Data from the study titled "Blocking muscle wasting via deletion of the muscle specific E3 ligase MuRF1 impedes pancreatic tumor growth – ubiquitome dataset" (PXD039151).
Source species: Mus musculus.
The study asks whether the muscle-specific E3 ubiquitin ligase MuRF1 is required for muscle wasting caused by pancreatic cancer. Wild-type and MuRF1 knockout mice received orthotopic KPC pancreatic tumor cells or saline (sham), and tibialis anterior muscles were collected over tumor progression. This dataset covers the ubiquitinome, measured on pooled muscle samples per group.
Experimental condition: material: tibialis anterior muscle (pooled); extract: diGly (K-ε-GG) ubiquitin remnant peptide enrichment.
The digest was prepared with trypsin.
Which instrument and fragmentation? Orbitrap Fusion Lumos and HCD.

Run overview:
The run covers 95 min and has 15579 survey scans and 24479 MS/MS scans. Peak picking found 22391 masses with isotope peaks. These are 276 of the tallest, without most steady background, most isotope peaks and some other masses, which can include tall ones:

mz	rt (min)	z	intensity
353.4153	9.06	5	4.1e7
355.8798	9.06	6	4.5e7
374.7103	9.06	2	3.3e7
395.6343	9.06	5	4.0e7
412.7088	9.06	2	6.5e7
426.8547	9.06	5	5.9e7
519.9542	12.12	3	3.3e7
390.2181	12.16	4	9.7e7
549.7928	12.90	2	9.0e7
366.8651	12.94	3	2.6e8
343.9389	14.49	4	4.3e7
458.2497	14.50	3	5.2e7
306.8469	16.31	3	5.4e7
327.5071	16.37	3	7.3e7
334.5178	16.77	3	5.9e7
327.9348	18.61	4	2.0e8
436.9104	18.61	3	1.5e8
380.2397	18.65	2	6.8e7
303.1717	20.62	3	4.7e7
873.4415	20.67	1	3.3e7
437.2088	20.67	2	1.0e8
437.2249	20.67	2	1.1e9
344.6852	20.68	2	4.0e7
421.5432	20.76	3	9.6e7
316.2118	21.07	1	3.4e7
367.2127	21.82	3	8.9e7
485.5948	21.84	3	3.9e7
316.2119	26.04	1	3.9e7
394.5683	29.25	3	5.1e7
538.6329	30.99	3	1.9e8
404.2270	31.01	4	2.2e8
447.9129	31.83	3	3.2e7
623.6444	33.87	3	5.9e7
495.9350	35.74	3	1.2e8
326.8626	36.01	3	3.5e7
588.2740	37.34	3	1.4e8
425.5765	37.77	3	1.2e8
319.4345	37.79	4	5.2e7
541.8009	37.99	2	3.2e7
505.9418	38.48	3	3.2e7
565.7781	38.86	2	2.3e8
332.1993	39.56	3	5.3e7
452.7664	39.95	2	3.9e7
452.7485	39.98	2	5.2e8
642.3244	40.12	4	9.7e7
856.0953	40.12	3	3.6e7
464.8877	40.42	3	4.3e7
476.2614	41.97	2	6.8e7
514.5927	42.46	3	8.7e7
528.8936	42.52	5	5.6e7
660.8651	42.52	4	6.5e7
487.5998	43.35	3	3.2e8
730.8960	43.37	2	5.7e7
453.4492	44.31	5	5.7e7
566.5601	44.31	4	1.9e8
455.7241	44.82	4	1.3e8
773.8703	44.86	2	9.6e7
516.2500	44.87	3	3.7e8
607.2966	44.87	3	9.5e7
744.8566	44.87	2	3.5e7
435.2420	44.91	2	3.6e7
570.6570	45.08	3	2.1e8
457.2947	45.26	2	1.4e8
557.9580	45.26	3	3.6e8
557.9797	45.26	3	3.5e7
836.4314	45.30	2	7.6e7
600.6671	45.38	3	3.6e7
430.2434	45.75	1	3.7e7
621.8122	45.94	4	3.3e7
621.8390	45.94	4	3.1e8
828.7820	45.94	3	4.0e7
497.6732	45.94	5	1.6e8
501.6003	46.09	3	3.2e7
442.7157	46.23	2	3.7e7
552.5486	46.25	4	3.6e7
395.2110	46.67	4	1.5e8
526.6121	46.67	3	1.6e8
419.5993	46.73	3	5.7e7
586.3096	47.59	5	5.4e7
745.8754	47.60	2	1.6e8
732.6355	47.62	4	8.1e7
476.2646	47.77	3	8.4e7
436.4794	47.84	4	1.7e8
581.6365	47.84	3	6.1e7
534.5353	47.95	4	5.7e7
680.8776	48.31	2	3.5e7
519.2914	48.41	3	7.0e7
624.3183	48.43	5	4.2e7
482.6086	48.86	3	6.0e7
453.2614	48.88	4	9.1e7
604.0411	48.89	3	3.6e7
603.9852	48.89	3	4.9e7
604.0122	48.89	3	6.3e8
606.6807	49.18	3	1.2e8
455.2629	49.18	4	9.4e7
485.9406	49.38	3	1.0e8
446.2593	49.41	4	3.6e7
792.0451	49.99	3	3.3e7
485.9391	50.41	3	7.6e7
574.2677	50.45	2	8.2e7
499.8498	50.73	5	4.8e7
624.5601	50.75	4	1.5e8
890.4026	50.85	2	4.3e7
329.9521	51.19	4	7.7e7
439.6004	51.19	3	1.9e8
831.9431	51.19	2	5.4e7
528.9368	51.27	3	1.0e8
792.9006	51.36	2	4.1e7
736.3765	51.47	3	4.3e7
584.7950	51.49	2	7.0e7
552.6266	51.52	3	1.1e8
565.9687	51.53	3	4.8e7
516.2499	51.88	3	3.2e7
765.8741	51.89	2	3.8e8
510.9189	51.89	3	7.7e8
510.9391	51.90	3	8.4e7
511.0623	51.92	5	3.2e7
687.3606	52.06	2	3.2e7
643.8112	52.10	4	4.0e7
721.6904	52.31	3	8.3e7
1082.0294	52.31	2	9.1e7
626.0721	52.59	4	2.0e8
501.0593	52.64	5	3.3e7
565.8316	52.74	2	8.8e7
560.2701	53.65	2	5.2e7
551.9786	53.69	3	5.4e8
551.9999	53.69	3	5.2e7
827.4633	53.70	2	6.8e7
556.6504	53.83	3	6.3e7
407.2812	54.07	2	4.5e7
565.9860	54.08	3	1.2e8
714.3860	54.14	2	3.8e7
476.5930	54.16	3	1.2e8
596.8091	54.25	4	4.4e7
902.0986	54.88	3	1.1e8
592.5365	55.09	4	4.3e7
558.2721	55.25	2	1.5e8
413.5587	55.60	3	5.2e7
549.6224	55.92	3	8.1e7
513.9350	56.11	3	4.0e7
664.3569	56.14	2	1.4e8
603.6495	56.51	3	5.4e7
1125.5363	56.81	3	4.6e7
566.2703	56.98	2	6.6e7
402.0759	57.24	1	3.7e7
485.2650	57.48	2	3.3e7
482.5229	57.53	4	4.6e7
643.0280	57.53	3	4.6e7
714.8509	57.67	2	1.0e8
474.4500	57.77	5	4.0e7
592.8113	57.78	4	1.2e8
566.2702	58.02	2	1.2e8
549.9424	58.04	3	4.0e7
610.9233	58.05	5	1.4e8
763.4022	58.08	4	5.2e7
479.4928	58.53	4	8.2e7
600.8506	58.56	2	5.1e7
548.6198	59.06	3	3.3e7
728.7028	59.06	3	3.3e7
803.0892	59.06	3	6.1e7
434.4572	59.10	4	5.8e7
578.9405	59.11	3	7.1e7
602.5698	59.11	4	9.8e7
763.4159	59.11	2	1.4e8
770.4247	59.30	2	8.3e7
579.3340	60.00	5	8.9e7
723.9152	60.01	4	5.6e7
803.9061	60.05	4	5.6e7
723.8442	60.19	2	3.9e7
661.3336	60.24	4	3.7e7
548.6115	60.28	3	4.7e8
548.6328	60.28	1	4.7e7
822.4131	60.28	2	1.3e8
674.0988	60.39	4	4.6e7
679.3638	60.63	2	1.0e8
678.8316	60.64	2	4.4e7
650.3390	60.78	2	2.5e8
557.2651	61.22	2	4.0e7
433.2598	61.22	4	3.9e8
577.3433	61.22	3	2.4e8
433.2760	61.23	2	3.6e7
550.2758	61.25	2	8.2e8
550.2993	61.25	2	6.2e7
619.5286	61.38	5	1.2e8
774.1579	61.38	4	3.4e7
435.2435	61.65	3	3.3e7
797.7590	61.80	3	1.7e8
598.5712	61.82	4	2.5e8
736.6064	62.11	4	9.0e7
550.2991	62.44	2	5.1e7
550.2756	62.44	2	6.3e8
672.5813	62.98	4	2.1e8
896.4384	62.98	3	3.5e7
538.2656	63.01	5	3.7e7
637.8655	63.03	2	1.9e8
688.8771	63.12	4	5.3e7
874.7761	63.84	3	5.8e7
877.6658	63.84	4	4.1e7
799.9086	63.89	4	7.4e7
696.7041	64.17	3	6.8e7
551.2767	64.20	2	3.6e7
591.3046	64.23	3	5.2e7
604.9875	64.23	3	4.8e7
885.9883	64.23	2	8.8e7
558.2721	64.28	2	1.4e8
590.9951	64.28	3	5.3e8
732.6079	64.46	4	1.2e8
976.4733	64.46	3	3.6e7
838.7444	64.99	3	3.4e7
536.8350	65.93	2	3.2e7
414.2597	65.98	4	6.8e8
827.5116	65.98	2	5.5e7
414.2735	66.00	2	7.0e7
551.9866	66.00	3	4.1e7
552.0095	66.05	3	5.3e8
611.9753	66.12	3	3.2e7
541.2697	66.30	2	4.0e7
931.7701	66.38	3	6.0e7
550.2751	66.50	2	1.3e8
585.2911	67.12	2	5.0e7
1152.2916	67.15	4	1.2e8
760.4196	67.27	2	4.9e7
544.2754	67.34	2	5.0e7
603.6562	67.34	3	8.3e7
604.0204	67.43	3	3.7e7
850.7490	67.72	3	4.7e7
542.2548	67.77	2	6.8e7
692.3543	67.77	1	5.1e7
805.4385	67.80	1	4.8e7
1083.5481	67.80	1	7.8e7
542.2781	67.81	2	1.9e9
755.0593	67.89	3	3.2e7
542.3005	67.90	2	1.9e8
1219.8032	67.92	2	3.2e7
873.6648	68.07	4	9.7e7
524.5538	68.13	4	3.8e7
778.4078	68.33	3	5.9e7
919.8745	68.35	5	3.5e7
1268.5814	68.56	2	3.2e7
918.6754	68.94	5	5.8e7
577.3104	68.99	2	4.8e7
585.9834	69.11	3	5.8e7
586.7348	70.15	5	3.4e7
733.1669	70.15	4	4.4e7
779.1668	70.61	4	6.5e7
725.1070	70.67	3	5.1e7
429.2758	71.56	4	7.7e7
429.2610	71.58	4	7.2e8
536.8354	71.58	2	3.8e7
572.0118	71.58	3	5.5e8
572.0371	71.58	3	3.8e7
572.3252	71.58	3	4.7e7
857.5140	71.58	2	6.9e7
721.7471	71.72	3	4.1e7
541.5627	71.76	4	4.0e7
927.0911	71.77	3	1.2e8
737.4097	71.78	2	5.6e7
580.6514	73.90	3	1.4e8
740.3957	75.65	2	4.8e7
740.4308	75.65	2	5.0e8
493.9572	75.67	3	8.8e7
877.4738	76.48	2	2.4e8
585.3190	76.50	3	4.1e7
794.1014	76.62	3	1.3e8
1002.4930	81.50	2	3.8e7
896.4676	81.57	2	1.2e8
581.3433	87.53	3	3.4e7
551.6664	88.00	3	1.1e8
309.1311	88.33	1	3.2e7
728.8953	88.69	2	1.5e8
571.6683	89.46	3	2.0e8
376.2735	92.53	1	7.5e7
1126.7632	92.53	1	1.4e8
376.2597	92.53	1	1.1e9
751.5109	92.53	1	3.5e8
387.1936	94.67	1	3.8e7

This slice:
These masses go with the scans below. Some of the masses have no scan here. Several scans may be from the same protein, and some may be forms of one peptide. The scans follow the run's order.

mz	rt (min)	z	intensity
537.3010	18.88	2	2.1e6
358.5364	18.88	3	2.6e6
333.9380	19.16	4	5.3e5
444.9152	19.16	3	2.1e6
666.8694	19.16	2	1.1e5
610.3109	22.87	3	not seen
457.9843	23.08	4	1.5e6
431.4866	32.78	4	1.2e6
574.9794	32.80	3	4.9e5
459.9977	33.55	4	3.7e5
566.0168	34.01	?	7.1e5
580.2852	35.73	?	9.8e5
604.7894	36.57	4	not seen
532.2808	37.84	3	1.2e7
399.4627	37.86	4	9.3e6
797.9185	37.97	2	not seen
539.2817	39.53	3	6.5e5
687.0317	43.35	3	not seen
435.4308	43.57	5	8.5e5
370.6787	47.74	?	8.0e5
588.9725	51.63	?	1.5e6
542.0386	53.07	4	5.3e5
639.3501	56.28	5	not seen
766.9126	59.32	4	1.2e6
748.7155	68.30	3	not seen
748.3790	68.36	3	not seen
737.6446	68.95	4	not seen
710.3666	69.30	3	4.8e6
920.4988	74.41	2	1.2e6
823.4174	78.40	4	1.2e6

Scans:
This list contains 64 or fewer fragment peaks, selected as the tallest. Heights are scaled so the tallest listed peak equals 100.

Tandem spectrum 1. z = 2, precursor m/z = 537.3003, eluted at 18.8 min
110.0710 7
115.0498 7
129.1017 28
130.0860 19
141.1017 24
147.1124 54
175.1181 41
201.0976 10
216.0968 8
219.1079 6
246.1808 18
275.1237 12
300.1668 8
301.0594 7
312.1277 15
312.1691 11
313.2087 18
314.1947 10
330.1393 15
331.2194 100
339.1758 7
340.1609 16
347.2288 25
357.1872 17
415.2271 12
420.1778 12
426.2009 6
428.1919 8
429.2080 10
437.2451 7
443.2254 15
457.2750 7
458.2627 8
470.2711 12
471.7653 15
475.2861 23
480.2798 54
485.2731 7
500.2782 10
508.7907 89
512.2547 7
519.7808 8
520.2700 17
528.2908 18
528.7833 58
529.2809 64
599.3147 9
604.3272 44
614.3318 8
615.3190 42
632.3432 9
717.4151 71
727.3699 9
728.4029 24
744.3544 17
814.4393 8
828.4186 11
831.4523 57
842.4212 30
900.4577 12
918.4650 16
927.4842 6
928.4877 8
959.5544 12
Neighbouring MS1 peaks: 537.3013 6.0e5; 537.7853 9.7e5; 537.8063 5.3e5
Fragment annotation:
129.10  y1-H2O
130.09  y1-NH3
147.11  y1
246.18  y2
339.18  b2-H2O
340.16  b2-NH3
347.23  y3
357.19  b2
457.28  y4-H2O
458.26  y4-NH3
470.27  b3
475.29  y4
528.29  parent-H2O++
528.78  parent-NH3++
529.28  parent-NH3++ iso1
599.31  b4
604.33  y5
717.42  y6
727.37  b5
814.44  y7-NH3
828.42  b6
831.45  y7
927.48  b7
Best candidate: K[GG]NLEQTVK 99%
Likely co-fragmented peptide: GGSQLSVDRR, charge 2, m/z 537.79; its peaks: b2 115.05, y1 175.12, b4 330.14, y2 331.22, b5 443.23, y5 632.34, b8 744.35

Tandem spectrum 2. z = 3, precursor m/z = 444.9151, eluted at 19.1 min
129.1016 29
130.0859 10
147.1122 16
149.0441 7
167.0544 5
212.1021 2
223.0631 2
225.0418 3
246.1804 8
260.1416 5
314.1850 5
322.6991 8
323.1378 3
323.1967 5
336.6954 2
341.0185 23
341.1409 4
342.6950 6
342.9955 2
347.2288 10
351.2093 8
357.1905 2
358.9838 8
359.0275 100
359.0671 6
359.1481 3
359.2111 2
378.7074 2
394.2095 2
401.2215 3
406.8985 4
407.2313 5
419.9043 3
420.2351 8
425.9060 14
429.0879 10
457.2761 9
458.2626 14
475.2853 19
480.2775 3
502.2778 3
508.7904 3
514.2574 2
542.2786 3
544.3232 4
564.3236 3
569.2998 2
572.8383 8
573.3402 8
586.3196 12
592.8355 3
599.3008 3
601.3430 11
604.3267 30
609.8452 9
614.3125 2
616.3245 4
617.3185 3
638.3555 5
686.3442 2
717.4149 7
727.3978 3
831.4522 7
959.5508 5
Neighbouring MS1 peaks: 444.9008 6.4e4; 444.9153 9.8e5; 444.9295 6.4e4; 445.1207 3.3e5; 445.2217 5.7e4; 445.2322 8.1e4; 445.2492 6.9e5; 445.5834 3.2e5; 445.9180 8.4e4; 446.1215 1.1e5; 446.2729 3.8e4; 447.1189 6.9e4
Relative to scan 1, this peptide measures about 259.14 Da heavier. The peaks in common include scan 1's y1, y2, y3, y4, y5, y6 and y7. Shifted by that mass: scan 1's b2 to 616.32 (b4 here).
Fragment annotation:
129.10  y1-H2O
130.09  y1-NH3
147.11  y1
246.18  y2
347.23  y3
359.21  y6++
457.28  y4-H2O
458.26  y4-NH3
475.29  y4
480.28  y8++
502.28  b3
586.32  y5-H2O
592.84  y9-NH3++
599.30  b4-NH3
601.34  y9++
604.33  y5
616.32  b4
717.41  y6
831.45  y7
959.55  y8
Best candidate: MK[GG]KNLEQTVK 85%; alternatively MKK[GG]NLEQTVK 10%

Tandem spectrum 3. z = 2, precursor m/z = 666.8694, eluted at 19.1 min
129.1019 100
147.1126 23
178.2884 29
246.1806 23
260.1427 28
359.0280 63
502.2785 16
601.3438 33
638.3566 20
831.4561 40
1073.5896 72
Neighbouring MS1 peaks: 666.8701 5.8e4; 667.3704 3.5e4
The same neutral mass as scan 2, in a different charge state and at about the same time. A modification may sit on another residue here, which would move the fragments between the two sites. Recurring here: that scan's b3, y1, y2, y7 and y9++.
Fragment annotation:
129.10  y1-H2O
147.11  y1
246.18  y2
260.14  b2
502.28  b3
601.34  y9++
831.46  y7
1073.59  y8
Best candidate: MKK[GG]NLEQTVK 99%

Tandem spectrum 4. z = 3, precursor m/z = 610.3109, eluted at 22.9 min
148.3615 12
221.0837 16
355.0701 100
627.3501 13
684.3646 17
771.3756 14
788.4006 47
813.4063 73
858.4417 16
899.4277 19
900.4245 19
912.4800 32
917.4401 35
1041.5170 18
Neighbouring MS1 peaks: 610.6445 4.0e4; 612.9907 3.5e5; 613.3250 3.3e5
Fragment annotation:
627.35  b5
684.36  b6
771.38  y5-NH3
788.40  y5
813.41  b7
899.43  y6-H2O
900.42  y6-H2O iso1
912.48  b8
917.44  y6
1041.52  b9
Best candidate: VRELEGEVENEQK[GG]R 90%

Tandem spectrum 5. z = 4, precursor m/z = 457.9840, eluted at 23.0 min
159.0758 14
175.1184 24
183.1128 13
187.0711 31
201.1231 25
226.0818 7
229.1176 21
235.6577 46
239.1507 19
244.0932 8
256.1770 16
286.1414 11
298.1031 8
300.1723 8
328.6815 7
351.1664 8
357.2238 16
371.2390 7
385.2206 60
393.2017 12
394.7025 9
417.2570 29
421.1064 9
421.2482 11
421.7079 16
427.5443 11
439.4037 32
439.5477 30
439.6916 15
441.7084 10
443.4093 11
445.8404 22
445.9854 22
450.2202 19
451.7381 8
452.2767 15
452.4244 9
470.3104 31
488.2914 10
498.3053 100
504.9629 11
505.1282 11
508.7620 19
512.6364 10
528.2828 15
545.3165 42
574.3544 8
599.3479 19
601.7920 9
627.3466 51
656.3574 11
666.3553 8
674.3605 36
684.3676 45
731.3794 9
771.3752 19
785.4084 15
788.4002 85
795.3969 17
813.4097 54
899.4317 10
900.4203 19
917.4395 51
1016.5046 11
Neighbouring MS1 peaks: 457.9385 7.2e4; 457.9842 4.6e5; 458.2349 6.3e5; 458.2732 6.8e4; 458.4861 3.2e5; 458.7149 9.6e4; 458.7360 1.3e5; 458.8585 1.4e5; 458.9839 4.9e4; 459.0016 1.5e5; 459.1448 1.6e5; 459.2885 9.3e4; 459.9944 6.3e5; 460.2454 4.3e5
The same neutral mass as scan 4, at another charge and at about the same time. The peaks in common include that scan's b5, b6, b7, y5 and y6.
Fragment annotation:
159.08  int. EG-CO
175.12  y1
187.07  int. EG
201.12  int. EV-CO
226.08  int. EN-H2O
229.12  int. EV
239.15  b2-NH3
244.09  int. EN
256.18  b2
286.14  int. GEV
328.68  y4-H2O++
357.22  a3
385.22  b3
394.70  y5++
417.26  y2
450.22  y6-H2O++
470.31  a4
498.31  b4
508.76  y7++
528.28  y3-NH3
545.32  y3
599.35  a5
601.79  y9++
627.35  b5
656.36  y4-H2O
666.36  b6-H2O
674.36  y4
684.37  b6
771.38  y5-NH3
788.40  y5
795.40  b7-H2O
813.41  b7
899.43  y6-H2O
900.42  y6-NH3
917.44  y6
1016.50  y7
Best candidate: VRELEGEVENEQK[GG]R 99%

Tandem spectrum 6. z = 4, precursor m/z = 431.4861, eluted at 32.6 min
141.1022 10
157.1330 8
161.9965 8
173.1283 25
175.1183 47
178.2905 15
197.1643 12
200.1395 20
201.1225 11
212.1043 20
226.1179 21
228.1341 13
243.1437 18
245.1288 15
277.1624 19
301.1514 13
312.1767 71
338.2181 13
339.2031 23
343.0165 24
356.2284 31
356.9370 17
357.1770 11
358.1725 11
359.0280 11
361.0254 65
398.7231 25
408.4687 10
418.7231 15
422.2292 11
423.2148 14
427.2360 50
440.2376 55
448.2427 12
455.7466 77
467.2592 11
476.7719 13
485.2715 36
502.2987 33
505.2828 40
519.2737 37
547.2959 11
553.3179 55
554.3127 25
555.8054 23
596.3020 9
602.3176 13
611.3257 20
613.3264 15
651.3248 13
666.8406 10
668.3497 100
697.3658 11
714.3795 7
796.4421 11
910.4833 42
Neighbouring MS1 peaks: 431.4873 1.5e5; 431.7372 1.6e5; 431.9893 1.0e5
Fragment annotation:
173.13  int. TV-CO
175.12  y1
200.14  int. NL-CO
201.12  int. TV
226.12  b2-NH3
228.13  int. NL
243.14  b2
277.16  y4++
312.18  y2
338.22  b3-H2O
339.20  b3-NH3
356.23  b3
357.18  int. NLE
358.17  int. K[GG]D
423.21  y3-NH3
427.24  parent-NH3++++
440.24  y3
455.75  y6++
467.26  b4-H2O
485.27  b4
505.28  y7++
547.30  y8-NH3++
553.32  y4
555.81  y8++
596.30  b5-NH3
611.33  y9-NH3++
613.33  b5
651.32  y5-NH3
668.35  y5
697.37  b11-H2O++
714.38  b6
910.48  y6
Best candidate: KNLEQTVK[GG]DLQHR 99%

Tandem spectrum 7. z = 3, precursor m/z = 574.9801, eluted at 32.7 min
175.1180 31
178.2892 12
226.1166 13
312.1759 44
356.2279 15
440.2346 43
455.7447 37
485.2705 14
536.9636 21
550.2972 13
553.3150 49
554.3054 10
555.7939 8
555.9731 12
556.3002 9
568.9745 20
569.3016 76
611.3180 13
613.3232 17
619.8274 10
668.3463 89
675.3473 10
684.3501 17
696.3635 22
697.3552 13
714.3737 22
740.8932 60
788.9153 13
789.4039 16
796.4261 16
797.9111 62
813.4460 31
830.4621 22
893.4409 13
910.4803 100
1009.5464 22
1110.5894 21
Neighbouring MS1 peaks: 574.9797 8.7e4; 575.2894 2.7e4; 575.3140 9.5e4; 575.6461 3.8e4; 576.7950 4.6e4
The same neutral mass as scan 6, at another charge and at about the same time. Shared peaks include that scan's y1, y2, y3, y4, y5, y6, y6++ and y8++.
Fragment annotation:
175.12  y1
226.12  b2-NH3
312.18  y2
356.23  b3
440.23  y3
455.74  y6++
485.27  b4
553.32  y4
555.79  y8++
556.30  y8++ iso1
568.97  parent-H2O+++
569.30  parent-NH3+++
611.32  y9-NH3++
613.32  b5
619.83  y9++
668.35  y5
675.35  y10-H2O++
684.35  y10++
696.36  b6-H2O
697.36  b6-NH3
714.37  b6
740.89  y11++
788.92  y12-H2O++
789.40  y12-NH3++
796.43  b7-NH3
797.91  y12++
813.45  b7
893.44  y6-NH3
910.48  y6
1009.55  y7
1110.59  y8
Best candidate: KNLEQTVK[GG]DLQHR 99%

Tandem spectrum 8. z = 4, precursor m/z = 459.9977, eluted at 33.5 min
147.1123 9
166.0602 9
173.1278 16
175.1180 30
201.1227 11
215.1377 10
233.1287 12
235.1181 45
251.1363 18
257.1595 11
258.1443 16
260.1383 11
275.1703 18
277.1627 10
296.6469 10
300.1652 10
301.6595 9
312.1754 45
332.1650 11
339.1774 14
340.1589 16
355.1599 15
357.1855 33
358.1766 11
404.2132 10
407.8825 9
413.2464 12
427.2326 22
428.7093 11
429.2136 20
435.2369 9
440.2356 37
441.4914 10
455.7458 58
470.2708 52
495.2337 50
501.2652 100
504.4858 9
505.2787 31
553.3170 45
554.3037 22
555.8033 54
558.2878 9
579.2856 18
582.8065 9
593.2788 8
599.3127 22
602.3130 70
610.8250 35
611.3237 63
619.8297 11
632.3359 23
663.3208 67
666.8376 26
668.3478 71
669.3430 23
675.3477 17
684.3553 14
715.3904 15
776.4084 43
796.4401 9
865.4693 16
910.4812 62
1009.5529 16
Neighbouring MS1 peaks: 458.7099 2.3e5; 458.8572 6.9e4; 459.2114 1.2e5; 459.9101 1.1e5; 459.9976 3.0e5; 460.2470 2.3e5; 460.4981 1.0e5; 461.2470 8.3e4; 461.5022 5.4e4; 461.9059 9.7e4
Against scan 7, this peptide measures about 114.04 Da heavier. Recurring here: scan 7's y4, y5, y6, y6++, y7, y8++, y9++ and y10++. Shifted by that mass: that scan's b3 to 470.27, b4 to 599.31.
Fragment annotation:
173.13  int. TV-CO
175.12  y1
201.12  int. TV
277.16  y4++
300.17  b4++
312.18  y2
339.18  b2-H2O
340.16  b2-NH3
357.19  b2
440.24  y3
455.75  y6++
470.27  b3
505.28  y7++
553.32  y4
555.80  y8++
558.29  int. TVK[GG]D
599.31  b4
610.83  y9-H2O++
611.32  y9-NH3++
619.83  y9++
668.35  y5
675.35  y10-H2O++
684.36  y10++
910.48  y6
1009.55  y7
Best candidate: K[GG]NLEQTVK[GG]DLQHR 90%

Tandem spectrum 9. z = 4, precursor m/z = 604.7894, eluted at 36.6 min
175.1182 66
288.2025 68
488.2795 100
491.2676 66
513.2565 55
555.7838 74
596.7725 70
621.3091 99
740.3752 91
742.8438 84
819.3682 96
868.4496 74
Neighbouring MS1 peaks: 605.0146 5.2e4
Fragment annotation:
175.12  y1
491.27  y8++
513.26  y4
555.78  y9++
621.31  y10++
740.38  y6
742.84  y12++
819.37  b6
868.45  y7
Best candidate: KK[GG]M[Oxidation]EGDLNEMEIQLNHSNR 65%; alternatively K[GG]KM[Oxidation]EGDLNEMEIQLNHSNR 35%

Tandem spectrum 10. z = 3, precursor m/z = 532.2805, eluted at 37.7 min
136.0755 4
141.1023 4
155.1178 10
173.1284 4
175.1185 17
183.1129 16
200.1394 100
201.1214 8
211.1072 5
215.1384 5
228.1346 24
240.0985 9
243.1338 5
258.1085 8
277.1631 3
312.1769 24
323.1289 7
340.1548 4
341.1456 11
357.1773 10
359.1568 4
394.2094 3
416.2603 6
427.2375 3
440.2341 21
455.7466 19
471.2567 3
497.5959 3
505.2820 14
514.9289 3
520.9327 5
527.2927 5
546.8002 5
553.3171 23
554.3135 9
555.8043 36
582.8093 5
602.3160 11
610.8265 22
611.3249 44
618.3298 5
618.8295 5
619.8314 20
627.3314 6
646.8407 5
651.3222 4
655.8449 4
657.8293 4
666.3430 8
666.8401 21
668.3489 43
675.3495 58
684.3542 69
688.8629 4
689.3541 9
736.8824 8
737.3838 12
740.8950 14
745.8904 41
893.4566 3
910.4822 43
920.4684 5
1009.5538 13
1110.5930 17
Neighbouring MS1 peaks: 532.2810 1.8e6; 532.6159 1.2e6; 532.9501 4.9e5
Compared with scan 6, this peptide measures about 128.10 Da lighter. The peaks in common include that scan's y3, y4, y4++, y5, y6, y6++, y7++ and y8++. Shifted by that mass: scan 6's b3 to 228.13 (b2 here), b4 to 357.18 (b3 here).
Fragment annotation:
173.13  int. TV-CO
175.12  y1
183.11  int. TV-H2O
200.14  a2
201.12  int. TV
211.11  b2-NH3
215.14  int. LE-CO
228.13  b2
240.10  int. EQ-H2O
243.13  int. LE
258.11  int. EQ
277.16  y4++
312.18  y2
340.15  b3-NH3
341.15  int. EQT-H2O
357.18  b3
359.16  int. EQT
440.23  y3
455.75  y6++
471.26  int. K[GG]DL
505.28  y7++
546.80  y8-H2O++
553.32  y4
555.80  y8++
610.83  y9-H2O++
611.32  y9-NH3++
619.83  y9++
651.32  y5-NH3
668.35  y5
675.35  y10-H2O++
684.35  y10++
740.90  y11++
893.46  y6-NH3
910.48  y6
1009.55  y7
1110.59  y8
Best candidate: NLEQTVK[GG]DLQHR 99%

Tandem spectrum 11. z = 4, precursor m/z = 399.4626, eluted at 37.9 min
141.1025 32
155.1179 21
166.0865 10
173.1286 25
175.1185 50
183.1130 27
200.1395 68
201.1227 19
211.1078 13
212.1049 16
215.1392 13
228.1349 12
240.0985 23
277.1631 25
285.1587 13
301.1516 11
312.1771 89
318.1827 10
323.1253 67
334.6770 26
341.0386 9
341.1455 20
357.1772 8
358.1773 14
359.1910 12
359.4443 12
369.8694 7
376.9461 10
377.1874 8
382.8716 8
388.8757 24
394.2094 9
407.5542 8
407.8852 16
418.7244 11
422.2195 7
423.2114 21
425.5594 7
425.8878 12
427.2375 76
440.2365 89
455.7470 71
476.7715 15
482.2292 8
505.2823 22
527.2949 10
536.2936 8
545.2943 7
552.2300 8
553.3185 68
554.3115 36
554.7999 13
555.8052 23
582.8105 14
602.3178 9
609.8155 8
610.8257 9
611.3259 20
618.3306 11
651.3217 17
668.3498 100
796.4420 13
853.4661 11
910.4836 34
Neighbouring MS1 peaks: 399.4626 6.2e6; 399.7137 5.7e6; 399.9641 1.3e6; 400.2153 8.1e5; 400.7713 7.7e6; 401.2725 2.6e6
The same neutral mass as scan 10, at another charge and at about the same time. Shared peaks include scan 10's y3, y4, y4++, y5, y6, y6++, y7++ and y8++.
Fragment annotation:
173.13  int. TV-CO
175.12  y1
183.11  int. TV-H2O
200.14  a2
201.12  int. TV
211.11  b2-NH3
212.10  y3-NH3++
228.13  b2
277.16  y4++
312.18  y2
334.68  y5++
357.18  b3
423.21  y3-NH3
440.24  y3
455.75  y6++
505.28  y7++
536.29  y4-NH3
553.32  y4
555.81  y8++
610.83  y9-H2O++
611.33  y9-NH3++
651.32  y5-NH3
668.35  y5
910.48  y6
Best candidate: NLEQTVK[GG]DLQHR 99%

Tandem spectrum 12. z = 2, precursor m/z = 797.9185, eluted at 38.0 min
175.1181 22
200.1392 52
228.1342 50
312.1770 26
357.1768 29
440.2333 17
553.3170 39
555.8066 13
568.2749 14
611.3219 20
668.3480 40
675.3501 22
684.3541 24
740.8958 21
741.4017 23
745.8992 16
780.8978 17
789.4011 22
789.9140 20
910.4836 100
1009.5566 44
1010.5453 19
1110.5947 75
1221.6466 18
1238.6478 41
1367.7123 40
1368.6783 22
The same neutral mass as scan 11, at another charge and at about the same time. Recurring here: scan 11's b3, y1, y2, y3, y4, y5, y6 and y8++.
Fragment annotation:
175.12  y1
200.14  a2
228.13  b2
312.18  y2
357.18  b3
440.23  y3
553.32  y4
555.81  y8++
568.27  b5-H2O
611.32  y9-NH3++
668.35  y5
675.35  y10-H2O++
684.35  y10++
740.90  y11++
741.40  y11++ iso1
789.40  parent-NH3++
910.48  y6
1009.56  y7
1110.59  y8
1221.65  y9-NH3
1238.65  y9
1367.71  y10
Best candidate: NLEQTVK[GG]DLQHR 99%

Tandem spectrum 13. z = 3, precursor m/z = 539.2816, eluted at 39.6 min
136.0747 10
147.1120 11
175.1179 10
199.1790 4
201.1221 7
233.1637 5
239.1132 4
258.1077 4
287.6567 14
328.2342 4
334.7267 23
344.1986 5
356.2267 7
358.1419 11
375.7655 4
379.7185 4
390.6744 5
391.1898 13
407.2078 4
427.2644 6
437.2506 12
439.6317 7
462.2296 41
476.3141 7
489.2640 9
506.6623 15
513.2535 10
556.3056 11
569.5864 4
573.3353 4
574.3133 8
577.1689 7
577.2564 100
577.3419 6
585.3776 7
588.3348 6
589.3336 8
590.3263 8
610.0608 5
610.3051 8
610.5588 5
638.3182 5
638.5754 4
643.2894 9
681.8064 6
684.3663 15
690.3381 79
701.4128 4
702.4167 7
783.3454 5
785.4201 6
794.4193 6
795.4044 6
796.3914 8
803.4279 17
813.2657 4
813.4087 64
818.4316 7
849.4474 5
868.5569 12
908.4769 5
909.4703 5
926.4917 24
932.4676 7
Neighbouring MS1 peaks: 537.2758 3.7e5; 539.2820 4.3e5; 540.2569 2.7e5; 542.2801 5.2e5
Fragment annotation:
175.12  y1
258.11  int. EQ
328.23  a2
356.23  b2
391.19  y3
407.21  b6++
427.26  b3
462.23  y4
556.31  b4
577.26  y5
684.37  b5
690.34  y6
785.42  y7-H2O
795.40  b6-H2O
796.39  b6-NH3
803.43  y7
813.41  b6
908.48  b7-H2O
909.47  b7-NH3
926.49  b7
932.47  y8
Best candidate: K[GG]IAEQELLDASER 99%

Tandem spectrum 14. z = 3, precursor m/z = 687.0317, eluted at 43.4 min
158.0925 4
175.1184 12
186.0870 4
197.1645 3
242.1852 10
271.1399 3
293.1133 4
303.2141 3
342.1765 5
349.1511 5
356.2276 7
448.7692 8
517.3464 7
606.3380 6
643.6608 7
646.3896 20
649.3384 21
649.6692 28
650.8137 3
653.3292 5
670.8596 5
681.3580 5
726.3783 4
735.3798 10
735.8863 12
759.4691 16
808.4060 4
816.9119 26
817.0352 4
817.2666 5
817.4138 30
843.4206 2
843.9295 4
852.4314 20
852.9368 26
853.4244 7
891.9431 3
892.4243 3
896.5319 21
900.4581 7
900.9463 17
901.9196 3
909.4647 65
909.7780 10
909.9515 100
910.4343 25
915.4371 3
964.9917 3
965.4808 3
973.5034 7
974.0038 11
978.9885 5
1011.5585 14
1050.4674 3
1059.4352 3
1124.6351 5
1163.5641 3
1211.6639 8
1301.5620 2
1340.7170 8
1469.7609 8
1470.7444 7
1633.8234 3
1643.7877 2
Fragment annotation:
158.09  y1-NH3
175.12  y1
186.09  int. NA
242.19  b2
293.11  int. YE
303.21  y2
349.15  int. NAY
356.23  b3
448.77  y7++
517.35  y4
606.34  y10++
646.39  y5
649.34  y16+++
649.67  y16+++ iso1
650.81  b11++
670.86  y11++
681.36  parent-NH3+++
726.38  y12-H2O++
735.38  y12++
735.89  y12++ iso1
759.47  y6
808.41  y13-NH3++
816.91  y13++
817.41  y13++ iso1
843.42  y14-H2O++
843.93  y14-NH3++
852.43  y14++
852.94  y14++ iso1
896.53  y7
900.46  y15-H2O++
900.95  y15-NH3++
909.46  y15++
964.99  y16-NH3++
973.50  y16++
974.00  y16++ iso1
1011.56  y8
1124.64  y9
1163.56  b10
1211.66  y10
1340.72  y11
1469.76  y12
1643.79  b14
Best candidate: IKNAYEESLDHLETLKR 99%

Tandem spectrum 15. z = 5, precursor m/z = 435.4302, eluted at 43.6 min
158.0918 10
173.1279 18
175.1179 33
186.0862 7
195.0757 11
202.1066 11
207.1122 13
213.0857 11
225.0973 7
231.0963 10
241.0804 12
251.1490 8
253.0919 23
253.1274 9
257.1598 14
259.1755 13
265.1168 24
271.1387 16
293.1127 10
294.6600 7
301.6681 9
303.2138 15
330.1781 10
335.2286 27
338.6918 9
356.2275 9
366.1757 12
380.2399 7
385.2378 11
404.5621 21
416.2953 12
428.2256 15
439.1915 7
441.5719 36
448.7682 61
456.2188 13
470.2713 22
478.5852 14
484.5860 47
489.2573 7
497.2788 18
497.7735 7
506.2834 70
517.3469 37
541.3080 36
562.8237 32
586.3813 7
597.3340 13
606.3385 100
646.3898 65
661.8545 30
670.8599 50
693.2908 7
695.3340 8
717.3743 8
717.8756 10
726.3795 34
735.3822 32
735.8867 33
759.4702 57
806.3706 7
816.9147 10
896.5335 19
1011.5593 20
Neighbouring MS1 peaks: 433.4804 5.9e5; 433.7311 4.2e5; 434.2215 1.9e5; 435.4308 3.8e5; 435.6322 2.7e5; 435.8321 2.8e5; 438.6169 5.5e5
Relative to scan 14, the neutral mass is about 114.04 Da heavier. The peaks in common include scan 14's y6, y7, y7++, y8, y10++, y11++, y12++ and y13++. Moved by the same mass: scan 14's b2 to 356.23, b3 to 470.27.
Fragment annotation:
158.09  y1-NH3
175.12  y1
186.09  int. NA
213.09  int. ET-H2O
225.10  int. DH-CO
231.10  int. ET
251.15  int. HL
253.09  int. DH
259.18  y4++
265.12  int. YE-CO
293.11  int. YE
303.21  y2
356.23  b2
366.18  int. LDH
380.24  y6++
404.56  y10+++
416.30  y3
428.23  int. K[GG]NA
448.77  y7++
470.27  b3
497.28  y8-H2O++
497.77  y8-NH3++
506.28  y8++
517.35  y4
541.31  b4
562.82  y9++
597.33  y10-H2O++
606.34  y10++
646.39  y5
661.85  y11-H2O++
670.86  y11++
726.38  y12-H2O++
735.38  y12++
735.89  y12++ iso1
759.47  y6
816.91  y13++
896.53  y7
1011.56  y8
Best candidate: IK[GG]NAYEESLDHLETLKR 99%

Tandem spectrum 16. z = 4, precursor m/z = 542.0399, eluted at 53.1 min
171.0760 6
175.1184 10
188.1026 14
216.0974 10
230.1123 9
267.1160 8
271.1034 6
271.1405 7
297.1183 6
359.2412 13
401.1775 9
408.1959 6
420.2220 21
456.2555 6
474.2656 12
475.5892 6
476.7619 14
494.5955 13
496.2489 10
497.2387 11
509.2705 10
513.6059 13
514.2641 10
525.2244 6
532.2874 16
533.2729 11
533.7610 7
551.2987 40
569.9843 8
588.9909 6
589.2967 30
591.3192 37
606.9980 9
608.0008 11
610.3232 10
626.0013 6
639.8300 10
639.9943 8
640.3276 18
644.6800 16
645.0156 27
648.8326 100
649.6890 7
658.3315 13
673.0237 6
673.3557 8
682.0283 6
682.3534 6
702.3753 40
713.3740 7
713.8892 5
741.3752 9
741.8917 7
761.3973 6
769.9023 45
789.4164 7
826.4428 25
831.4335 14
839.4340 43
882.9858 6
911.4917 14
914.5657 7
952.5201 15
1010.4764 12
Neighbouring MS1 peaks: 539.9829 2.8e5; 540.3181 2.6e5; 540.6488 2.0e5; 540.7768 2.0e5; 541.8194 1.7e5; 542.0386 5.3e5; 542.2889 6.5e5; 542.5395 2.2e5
Fragment annotation:
175.12  y1
188.10  a2
216.10  b2
230.11  int. TQ
359.24  y3
401.18  b4
420.22  y7++
456.26  y4-H2O
474.27  y4
476.76  y8++
496.25  b5-H2O
497.24  b5-NH3
513.61  y12+++
514.26  b5
532.29  y9-NH3++
551.30  y13+++
588.99  y14+++
589.30  y5
591.32  y10++
608.00  y15+++
610.32  b6-NH3
639.83  y11-H2O++
640.33  y11-NH3++
648.83  y11++
702.38  y6
761.40  y12-NH3++
769.90  y12++
826.44  y13++
839.43  y7
882.99  y14++
911.49  y15++
952.52  y8
Best candidate: NTQGILK[GG]DTQLHLDDALR 99%

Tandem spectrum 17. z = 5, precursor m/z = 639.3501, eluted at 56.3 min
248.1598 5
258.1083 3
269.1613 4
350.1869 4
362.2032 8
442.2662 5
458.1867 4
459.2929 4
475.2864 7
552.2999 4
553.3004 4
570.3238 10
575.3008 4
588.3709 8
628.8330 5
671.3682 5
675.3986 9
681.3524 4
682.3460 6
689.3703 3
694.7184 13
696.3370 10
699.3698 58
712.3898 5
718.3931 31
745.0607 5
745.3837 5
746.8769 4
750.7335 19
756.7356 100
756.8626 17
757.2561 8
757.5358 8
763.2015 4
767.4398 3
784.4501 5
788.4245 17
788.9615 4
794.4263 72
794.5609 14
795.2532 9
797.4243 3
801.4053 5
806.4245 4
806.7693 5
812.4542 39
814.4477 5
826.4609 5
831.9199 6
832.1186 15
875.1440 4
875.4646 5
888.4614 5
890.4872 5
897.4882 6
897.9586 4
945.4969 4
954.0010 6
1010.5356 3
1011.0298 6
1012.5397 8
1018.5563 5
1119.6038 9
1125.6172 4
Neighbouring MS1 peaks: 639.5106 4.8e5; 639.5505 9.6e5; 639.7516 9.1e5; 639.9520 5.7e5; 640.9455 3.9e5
Fragment annotation:
248.16  y2
258.11  int. EQ
350.19  b6++
362.20  y3
442.27  b4
458.19  int. AEQE
475.29  y4
553.30  b5-NH3
570.32  b5
588.37  y5
628.83  y11++
671.37  a6
675.40  y6
681.35  b6-H2O
682.35  b6-NH3
694.72  y18+++
699.37  b6
718.39  y19+++
756.74  y20+++
784.45  a7
794.43  y21+++
797.42  y14-NH3++
806.42  b21+++
812.45  b7
832.12  y22+++
875.14  y23+++
890.49  y8
1018.56  y9
1119.60  y10
1125.62  y20-H2O++
Best candidate: KIAEQELLDASERVQLLHTQNTSLINTK 99%

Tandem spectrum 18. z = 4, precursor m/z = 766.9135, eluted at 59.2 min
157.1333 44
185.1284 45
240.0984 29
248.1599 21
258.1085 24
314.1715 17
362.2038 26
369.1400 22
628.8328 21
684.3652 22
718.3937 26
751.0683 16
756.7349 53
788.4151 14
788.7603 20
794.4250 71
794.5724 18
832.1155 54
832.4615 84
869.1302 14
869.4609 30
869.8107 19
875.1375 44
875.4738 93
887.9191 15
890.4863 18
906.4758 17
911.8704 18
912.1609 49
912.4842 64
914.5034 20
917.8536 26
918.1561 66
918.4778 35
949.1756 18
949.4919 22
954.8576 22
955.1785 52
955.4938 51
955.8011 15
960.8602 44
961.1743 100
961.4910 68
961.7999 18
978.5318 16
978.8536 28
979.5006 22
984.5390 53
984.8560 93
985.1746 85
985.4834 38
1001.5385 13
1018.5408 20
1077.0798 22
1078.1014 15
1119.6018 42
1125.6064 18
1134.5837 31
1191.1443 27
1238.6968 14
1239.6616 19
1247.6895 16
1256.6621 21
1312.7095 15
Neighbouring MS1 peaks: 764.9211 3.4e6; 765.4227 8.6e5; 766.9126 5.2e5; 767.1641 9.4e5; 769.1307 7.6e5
Relative to scan 17, this peptide measures about 128.09 Da lighter. Recurring here: that scan's y9, y10, y11++, y19+++, y20+++, y21+++, y22+++ and y23+++. Moved by the same mass: scan 17's b4 to 314.17 (b3 here), b7 to 684.37 (b6 here).
Fragment annotation:
157.13  a2
185.13  b2
248.16  y2
314.17  b3
362.20  y3
628.83  y11++
684.37  b6
718.39  y19+++
756.73  y20+++
794.43  y21+++
832.12  y22+++
875.14  y23+++
875.47  y23+++ iso1
890.49  y8
1001.54  y9-NH3
1018.54  y9
1077.08  y19++
1119.60  y10
1125.61  y20-H2O++
1134.58  y20++
1191.14  y21++
1238.70  y22-H2O++
1247.69  y22++
1256.66  y11
Best candidate: IAEQELLDASERVQLLHTQNTSLINTK 99%

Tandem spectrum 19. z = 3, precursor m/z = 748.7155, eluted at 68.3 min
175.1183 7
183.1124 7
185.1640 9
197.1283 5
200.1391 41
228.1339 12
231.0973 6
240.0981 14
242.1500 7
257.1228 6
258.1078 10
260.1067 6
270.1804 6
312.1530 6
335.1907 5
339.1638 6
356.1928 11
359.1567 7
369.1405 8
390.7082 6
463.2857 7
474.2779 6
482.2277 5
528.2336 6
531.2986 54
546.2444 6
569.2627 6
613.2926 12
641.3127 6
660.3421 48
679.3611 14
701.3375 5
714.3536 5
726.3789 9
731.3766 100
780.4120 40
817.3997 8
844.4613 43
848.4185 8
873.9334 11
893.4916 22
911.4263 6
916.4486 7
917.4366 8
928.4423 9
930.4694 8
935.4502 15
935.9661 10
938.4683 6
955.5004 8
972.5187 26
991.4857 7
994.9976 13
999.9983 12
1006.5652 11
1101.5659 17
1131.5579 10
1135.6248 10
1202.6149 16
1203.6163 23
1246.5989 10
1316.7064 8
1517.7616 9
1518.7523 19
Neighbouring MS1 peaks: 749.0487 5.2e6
Fragment annotation:
175.12  y1
200.14  a2
228.13  b2
231.10  int. TE
240.10  int. QE-H2O
242.15  int. LQ
257.12  int. QQ
258.11  int. QE
339.16  b3-NH3
356.19  b3
359.16  int. TEQ
474.28  y3
531.30  y4
613.29  b5
660.34  y5
714.35  y6-NH3
726.38  b6
731.38  y6
844.46  y7
928.44  b8
935.97  y16-NH3++
955.50  y8-NH3
972.52  y8
1000.00  y17-NH3++
1101.57  y9
1202.61  y10
1203.62  y10 iso1
1517.76  y13
1518.75  y13 iso1
Best candidate: NLQQEISDLTEQIAEGGK[GG]R at M+1 99%

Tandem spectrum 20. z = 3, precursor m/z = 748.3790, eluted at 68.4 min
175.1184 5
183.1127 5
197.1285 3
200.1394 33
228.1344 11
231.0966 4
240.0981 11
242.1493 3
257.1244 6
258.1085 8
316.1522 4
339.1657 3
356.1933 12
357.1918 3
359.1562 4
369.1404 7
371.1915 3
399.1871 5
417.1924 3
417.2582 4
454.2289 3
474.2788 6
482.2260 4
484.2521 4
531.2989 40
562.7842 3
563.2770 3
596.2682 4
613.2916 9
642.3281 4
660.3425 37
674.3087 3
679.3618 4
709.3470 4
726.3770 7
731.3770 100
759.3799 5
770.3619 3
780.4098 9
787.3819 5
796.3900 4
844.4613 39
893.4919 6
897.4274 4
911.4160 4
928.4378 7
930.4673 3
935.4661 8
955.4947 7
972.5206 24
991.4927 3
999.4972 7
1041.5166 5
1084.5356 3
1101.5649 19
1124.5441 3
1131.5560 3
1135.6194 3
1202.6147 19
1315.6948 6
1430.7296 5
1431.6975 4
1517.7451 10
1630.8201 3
Fragment annotation:
175.12  y1
200.14  a2
228.13  b2
231.10  int. TE
240.10  int. QE-H2O
242.15  int. LQ
257.12  int. QQ
258.11  int. QE
316.15  int. ISD
339.17  b3-NH3
356.19  b3
357.19  y6-H2O++
359.16  int. TEQ
371.19  int. QEI
417.26  y2
474.28  y3
484.25  b4
531.30  y4
596.27  b5-NH3
613.29  b5
642.33  y5-H2O
660.34  y5
709.35  b6-NH3
726.38  b6
731.38  y6
759.38  y13++
796.39  b7-NH3
844.46  y7
911.42  b8-NH3
928.44  b8
935.47  y16-H2O++
955.49  y8-NH3
972.52  y8
999.50  y17-H2O++
1041.52  b9
1084.54  y9-NH3
1101.56  y9
1124.54  b10-H2O
1202.61  y10
1315.69  y11
1430.73  y12
1517.75  y13
1630.82  y14
Best candidate: NLQQEISDLTEQIAEGGK[GG]R 99%

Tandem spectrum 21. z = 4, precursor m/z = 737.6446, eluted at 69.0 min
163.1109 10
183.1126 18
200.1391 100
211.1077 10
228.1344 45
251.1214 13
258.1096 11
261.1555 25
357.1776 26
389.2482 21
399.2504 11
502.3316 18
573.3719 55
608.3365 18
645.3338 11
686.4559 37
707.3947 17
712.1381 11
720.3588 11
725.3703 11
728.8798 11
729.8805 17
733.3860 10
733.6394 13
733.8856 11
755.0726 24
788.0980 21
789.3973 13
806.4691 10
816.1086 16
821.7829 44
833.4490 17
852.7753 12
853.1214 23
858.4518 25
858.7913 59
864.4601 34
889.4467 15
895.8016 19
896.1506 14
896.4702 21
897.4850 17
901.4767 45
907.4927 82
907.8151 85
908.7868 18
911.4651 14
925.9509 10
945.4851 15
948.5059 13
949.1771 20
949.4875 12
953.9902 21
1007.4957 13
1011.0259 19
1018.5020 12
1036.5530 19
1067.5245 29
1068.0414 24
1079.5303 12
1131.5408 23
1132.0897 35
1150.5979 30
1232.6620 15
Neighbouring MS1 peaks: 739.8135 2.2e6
Relative to scan 11, the neutral mass is about 1352.73 Da heavier. Shared peaks include scan 11's b2 and b3. Moved by the same mass, divided by the ion's charge: scan 11's y5++ to 1011.03 (y18++ here), y6++ to 1132.09 (y19++ here).
Fragment annotation:
200.14  a2
211.11  b2-NH3
228.13  b2
258.11  int. EQ
261.16  y3
357.18  b3
389.25  y4
399.25  y8-NH3++
502.33  y5
573.37  y6
645.33  b15+++
686.46  y7
733.39  parent-NH3++++
733.64  parent-NH3++++ iso1
733.89  parent-NH3++++ iso2
755.07  y19+++
788.10  y20+++
821.78  y21+++
864.46  y22+++
896.47  b22+++
907.49  y23+++
1011.03  y18++
1067.52  b17++
1131.54  b18++
1132.09  y19++
Best candidate: NLEQTVK[GG]DLQHRLDEAEQLALKGGK 99%

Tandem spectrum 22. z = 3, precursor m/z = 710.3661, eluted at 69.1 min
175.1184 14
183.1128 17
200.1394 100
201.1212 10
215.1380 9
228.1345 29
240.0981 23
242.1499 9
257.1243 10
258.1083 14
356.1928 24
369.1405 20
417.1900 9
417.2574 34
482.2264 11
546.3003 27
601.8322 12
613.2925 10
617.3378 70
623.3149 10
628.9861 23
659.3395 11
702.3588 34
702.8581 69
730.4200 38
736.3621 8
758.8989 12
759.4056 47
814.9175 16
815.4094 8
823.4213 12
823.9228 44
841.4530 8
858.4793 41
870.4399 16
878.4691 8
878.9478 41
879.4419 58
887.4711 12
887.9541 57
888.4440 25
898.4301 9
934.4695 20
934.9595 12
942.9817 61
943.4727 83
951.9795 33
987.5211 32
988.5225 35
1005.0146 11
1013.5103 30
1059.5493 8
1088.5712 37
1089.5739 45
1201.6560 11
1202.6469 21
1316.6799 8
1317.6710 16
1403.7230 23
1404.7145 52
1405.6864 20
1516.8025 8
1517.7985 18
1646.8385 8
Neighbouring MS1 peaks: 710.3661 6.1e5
Relative to scan 20, this peptide measures about 114.04 Da lighter. Recurring here: that scan's b2, b3, b5 and y1. Moved by the same mass: scan 20's y4 to 417.26, y5 to 546.30, y6 to 617.34, y7 to 730.42, y8 to 858.48.
Fragment annotation:
175.12  y1
183.11  int. IS-H2O
200.14  a2
201.12  int. IS
215.14  int. LT
228.13  b2
240.10  int. QE-H2O
242.15  int. LQ
257.12  int. QQ
258.11  int. QE
356.19  b3
417.26  y4
546.30  y5
613.29  b5
617.34  y6
702.36  y13++
730.42  y7
758.90  y14++
814.92  y15-NH3++
823.42  y15++
841.45  y8-NH3
858.48  y8
878.95  y16-NH3++
879.44  y16-NH3++ iso1
987.52  y9
988.52  y9 iso1
1088.57  y10
1089.57  y10 iso1
1201.66  y11
1316.68  y12
1403.72  y13
1516.80  y14
Best candidate: NLQQEISDLTEQIAEGGKR 99%

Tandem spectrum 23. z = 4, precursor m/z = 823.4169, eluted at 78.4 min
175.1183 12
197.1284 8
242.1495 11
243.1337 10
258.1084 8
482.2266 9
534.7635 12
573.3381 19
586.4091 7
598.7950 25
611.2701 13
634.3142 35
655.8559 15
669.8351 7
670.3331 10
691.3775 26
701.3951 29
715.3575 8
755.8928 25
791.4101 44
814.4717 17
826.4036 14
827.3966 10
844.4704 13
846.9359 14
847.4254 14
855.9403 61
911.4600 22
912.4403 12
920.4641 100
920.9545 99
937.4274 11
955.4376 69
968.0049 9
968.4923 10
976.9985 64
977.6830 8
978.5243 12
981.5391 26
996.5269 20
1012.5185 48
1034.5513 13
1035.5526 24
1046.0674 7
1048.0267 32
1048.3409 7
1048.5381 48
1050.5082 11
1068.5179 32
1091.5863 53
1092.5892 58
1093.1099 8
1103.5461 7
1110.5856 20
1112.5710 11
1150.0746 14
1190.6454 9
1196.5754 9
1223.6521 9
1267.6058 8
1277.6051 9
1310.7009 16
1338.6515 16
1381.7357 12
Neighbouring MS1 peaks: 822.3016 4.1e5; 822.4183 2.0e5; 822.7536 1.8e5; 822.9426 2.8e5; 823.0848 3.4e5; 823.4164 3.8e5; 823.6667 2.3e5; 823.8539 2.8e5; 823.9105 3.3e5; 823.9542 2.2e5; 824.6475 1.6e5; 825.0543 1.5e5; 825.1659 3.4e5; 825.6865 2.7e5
Fragment annotation:
175.12  y1
197.13  a2
242.15  int. LQ
243.13  int. IE
258.11  int. EQ
482.23  b4
534.76  b9++
586.41  y5
598.80  b10++
611.27  b5
634.31  b11++
655.86  y11++
669.84  b12++
670.33  b12++ iso1
691.38  y12++
755.89  y13++
791.41  y14++
826.40  b7
846.94  y15-H2O++
847.43  y15-NH3++
855.94  y15++
911.46  y16-H2O++
920.46  y16++
937.43  b8-H2O
955.44  b8
968.00  y17-H2O++
968.49  y17-NH3++
977.00  y17++
981.54  y8
1012.52  y18++
1048.03  y19++
1050.51  b9-H2O
1068.52  b9
1092.59  y9-H2O
1103.55  y20-NH3++
1110.59  y9
1196.58  b10
1223.65  y10
1267.61  b11
1310.70  y11
1338.65  b12
1381.74  y12
Best candidate: [Gln->pyro-Glu]-QIEQEKSELQAALEEAEASLEHEEGKILR 99%
Likely co-fragmented peptide: APNDFNLKDFNVGGYIQAVLDR, charge 3, m/z 822.75; its peaks: y5 573.34, y6 701.40, y7 814.47, y10 1091.59, y11 1190.65

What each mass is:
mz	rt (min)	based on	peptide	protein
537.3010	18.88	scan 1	K[GG]NLEQTVK	Myh1 (or a close relative)
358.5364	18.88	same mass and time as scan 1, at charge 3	K[GG]NLEQTVK	Myh1 (or a close relative)
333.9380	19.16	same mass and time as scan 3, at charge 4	MKK[GG]NLEQTVK	Myh1 (or a close relative)
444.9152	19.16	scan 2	MK[GG]KNLEQTVK (site uncertain)	Myh1 (or a close relative)
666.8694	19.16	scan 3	MKK[GG]NLEQTVK	Myh1 (or a close relative)
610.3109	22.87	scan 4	VRELEGEVENEQK[GG]R	Myh1 (or a close relative)
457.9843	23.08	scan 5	VRELEGEVENEQK[GG]R	Myh1 (or a close relative)
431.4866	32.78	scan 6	KNLEQTVK[GG]DLQHR	Myh1 (or a close relative)
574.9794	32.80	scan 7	KNLEQTVK[GG]DLQHR	Myh1 (or a close relative)
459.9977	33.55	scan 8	K[GG]NLEQTVK[GG]DLQHR	Myh1 (or a close relative)
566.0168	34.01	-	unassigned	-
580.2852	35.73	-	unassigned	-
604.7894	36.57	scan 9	KK[GG]M[Oxidation]EGDLNEMEIQLNHSNR (site uncertain)	Myh1 (or a close relative)
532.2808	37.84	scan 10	NLEQTVK[GG]DLQHR	Myh1 (or a close relative)
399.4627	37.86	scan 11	NLEQTVK[GG]DLQHR	Myh1 (or a close relative)
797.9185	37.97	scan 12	NLEQTVK[GG]DLQHR	Myh1 (or a close relative)
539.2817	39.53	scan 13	K[GG]IAEQELLDASER	Myh1 (or a close relative)
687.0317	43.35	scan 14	IKNAYEESLDHLETLKR	Myh1
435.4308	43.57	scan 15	IK[GG]NAYEESLDHLETLKR	Myh1
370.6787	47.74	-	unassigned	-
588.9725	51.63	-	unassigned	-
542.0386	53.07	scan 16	NTQGILK[GG]DTQLHLDDALR	Myh1 (or a close relative)
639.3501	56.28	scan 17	KIAEQELLDASERVQLLHTQNTSLINTK	Myh1 (or a close relative)
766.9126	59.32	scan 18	IAEQELLDASERVQLLHTQNTSLINTK	Myh1 (or a close relative)
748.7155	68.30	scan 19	NLQQEISDLTEQIAEGGK[GG]R at M+1	Myh1 (or a close relative)
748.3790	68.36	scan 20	NLQQEISDLTEQIAEGGK[GG]R	Myh1 (or a close relative)
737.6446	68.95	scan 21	NLEQTVK[GG]DLQHRLDEAEQLALKGGK	Myh1 (or a close relative)
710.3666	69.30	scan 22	NLQQEISDLTEQIAEGGKR	Myh1 (or a close relative)
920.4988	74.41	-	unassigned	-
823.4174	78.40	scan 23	[Gln->pyro-Glu]-QIEQEKSELQAALEEAEASLEHEEGKILR	Myh1

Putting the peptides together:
- Scans 1, 2, 3, 4, 5, 6, 7, 8, 9, 10, 11, 12, 13, 14, 15, 16, 17, 18, 19, 20, 21, 22 and 23: 14 peptides of Myosin-1 (Myh1, Q5SX40). These scans cover residues 1491-1507, 1511-1529, 1539-1567, 1623-1641, 1652-1669, 1707-1734, 1789-1816 and 1826-1839 of its 1942 residues. 12 of the peptides could also come from a close relative.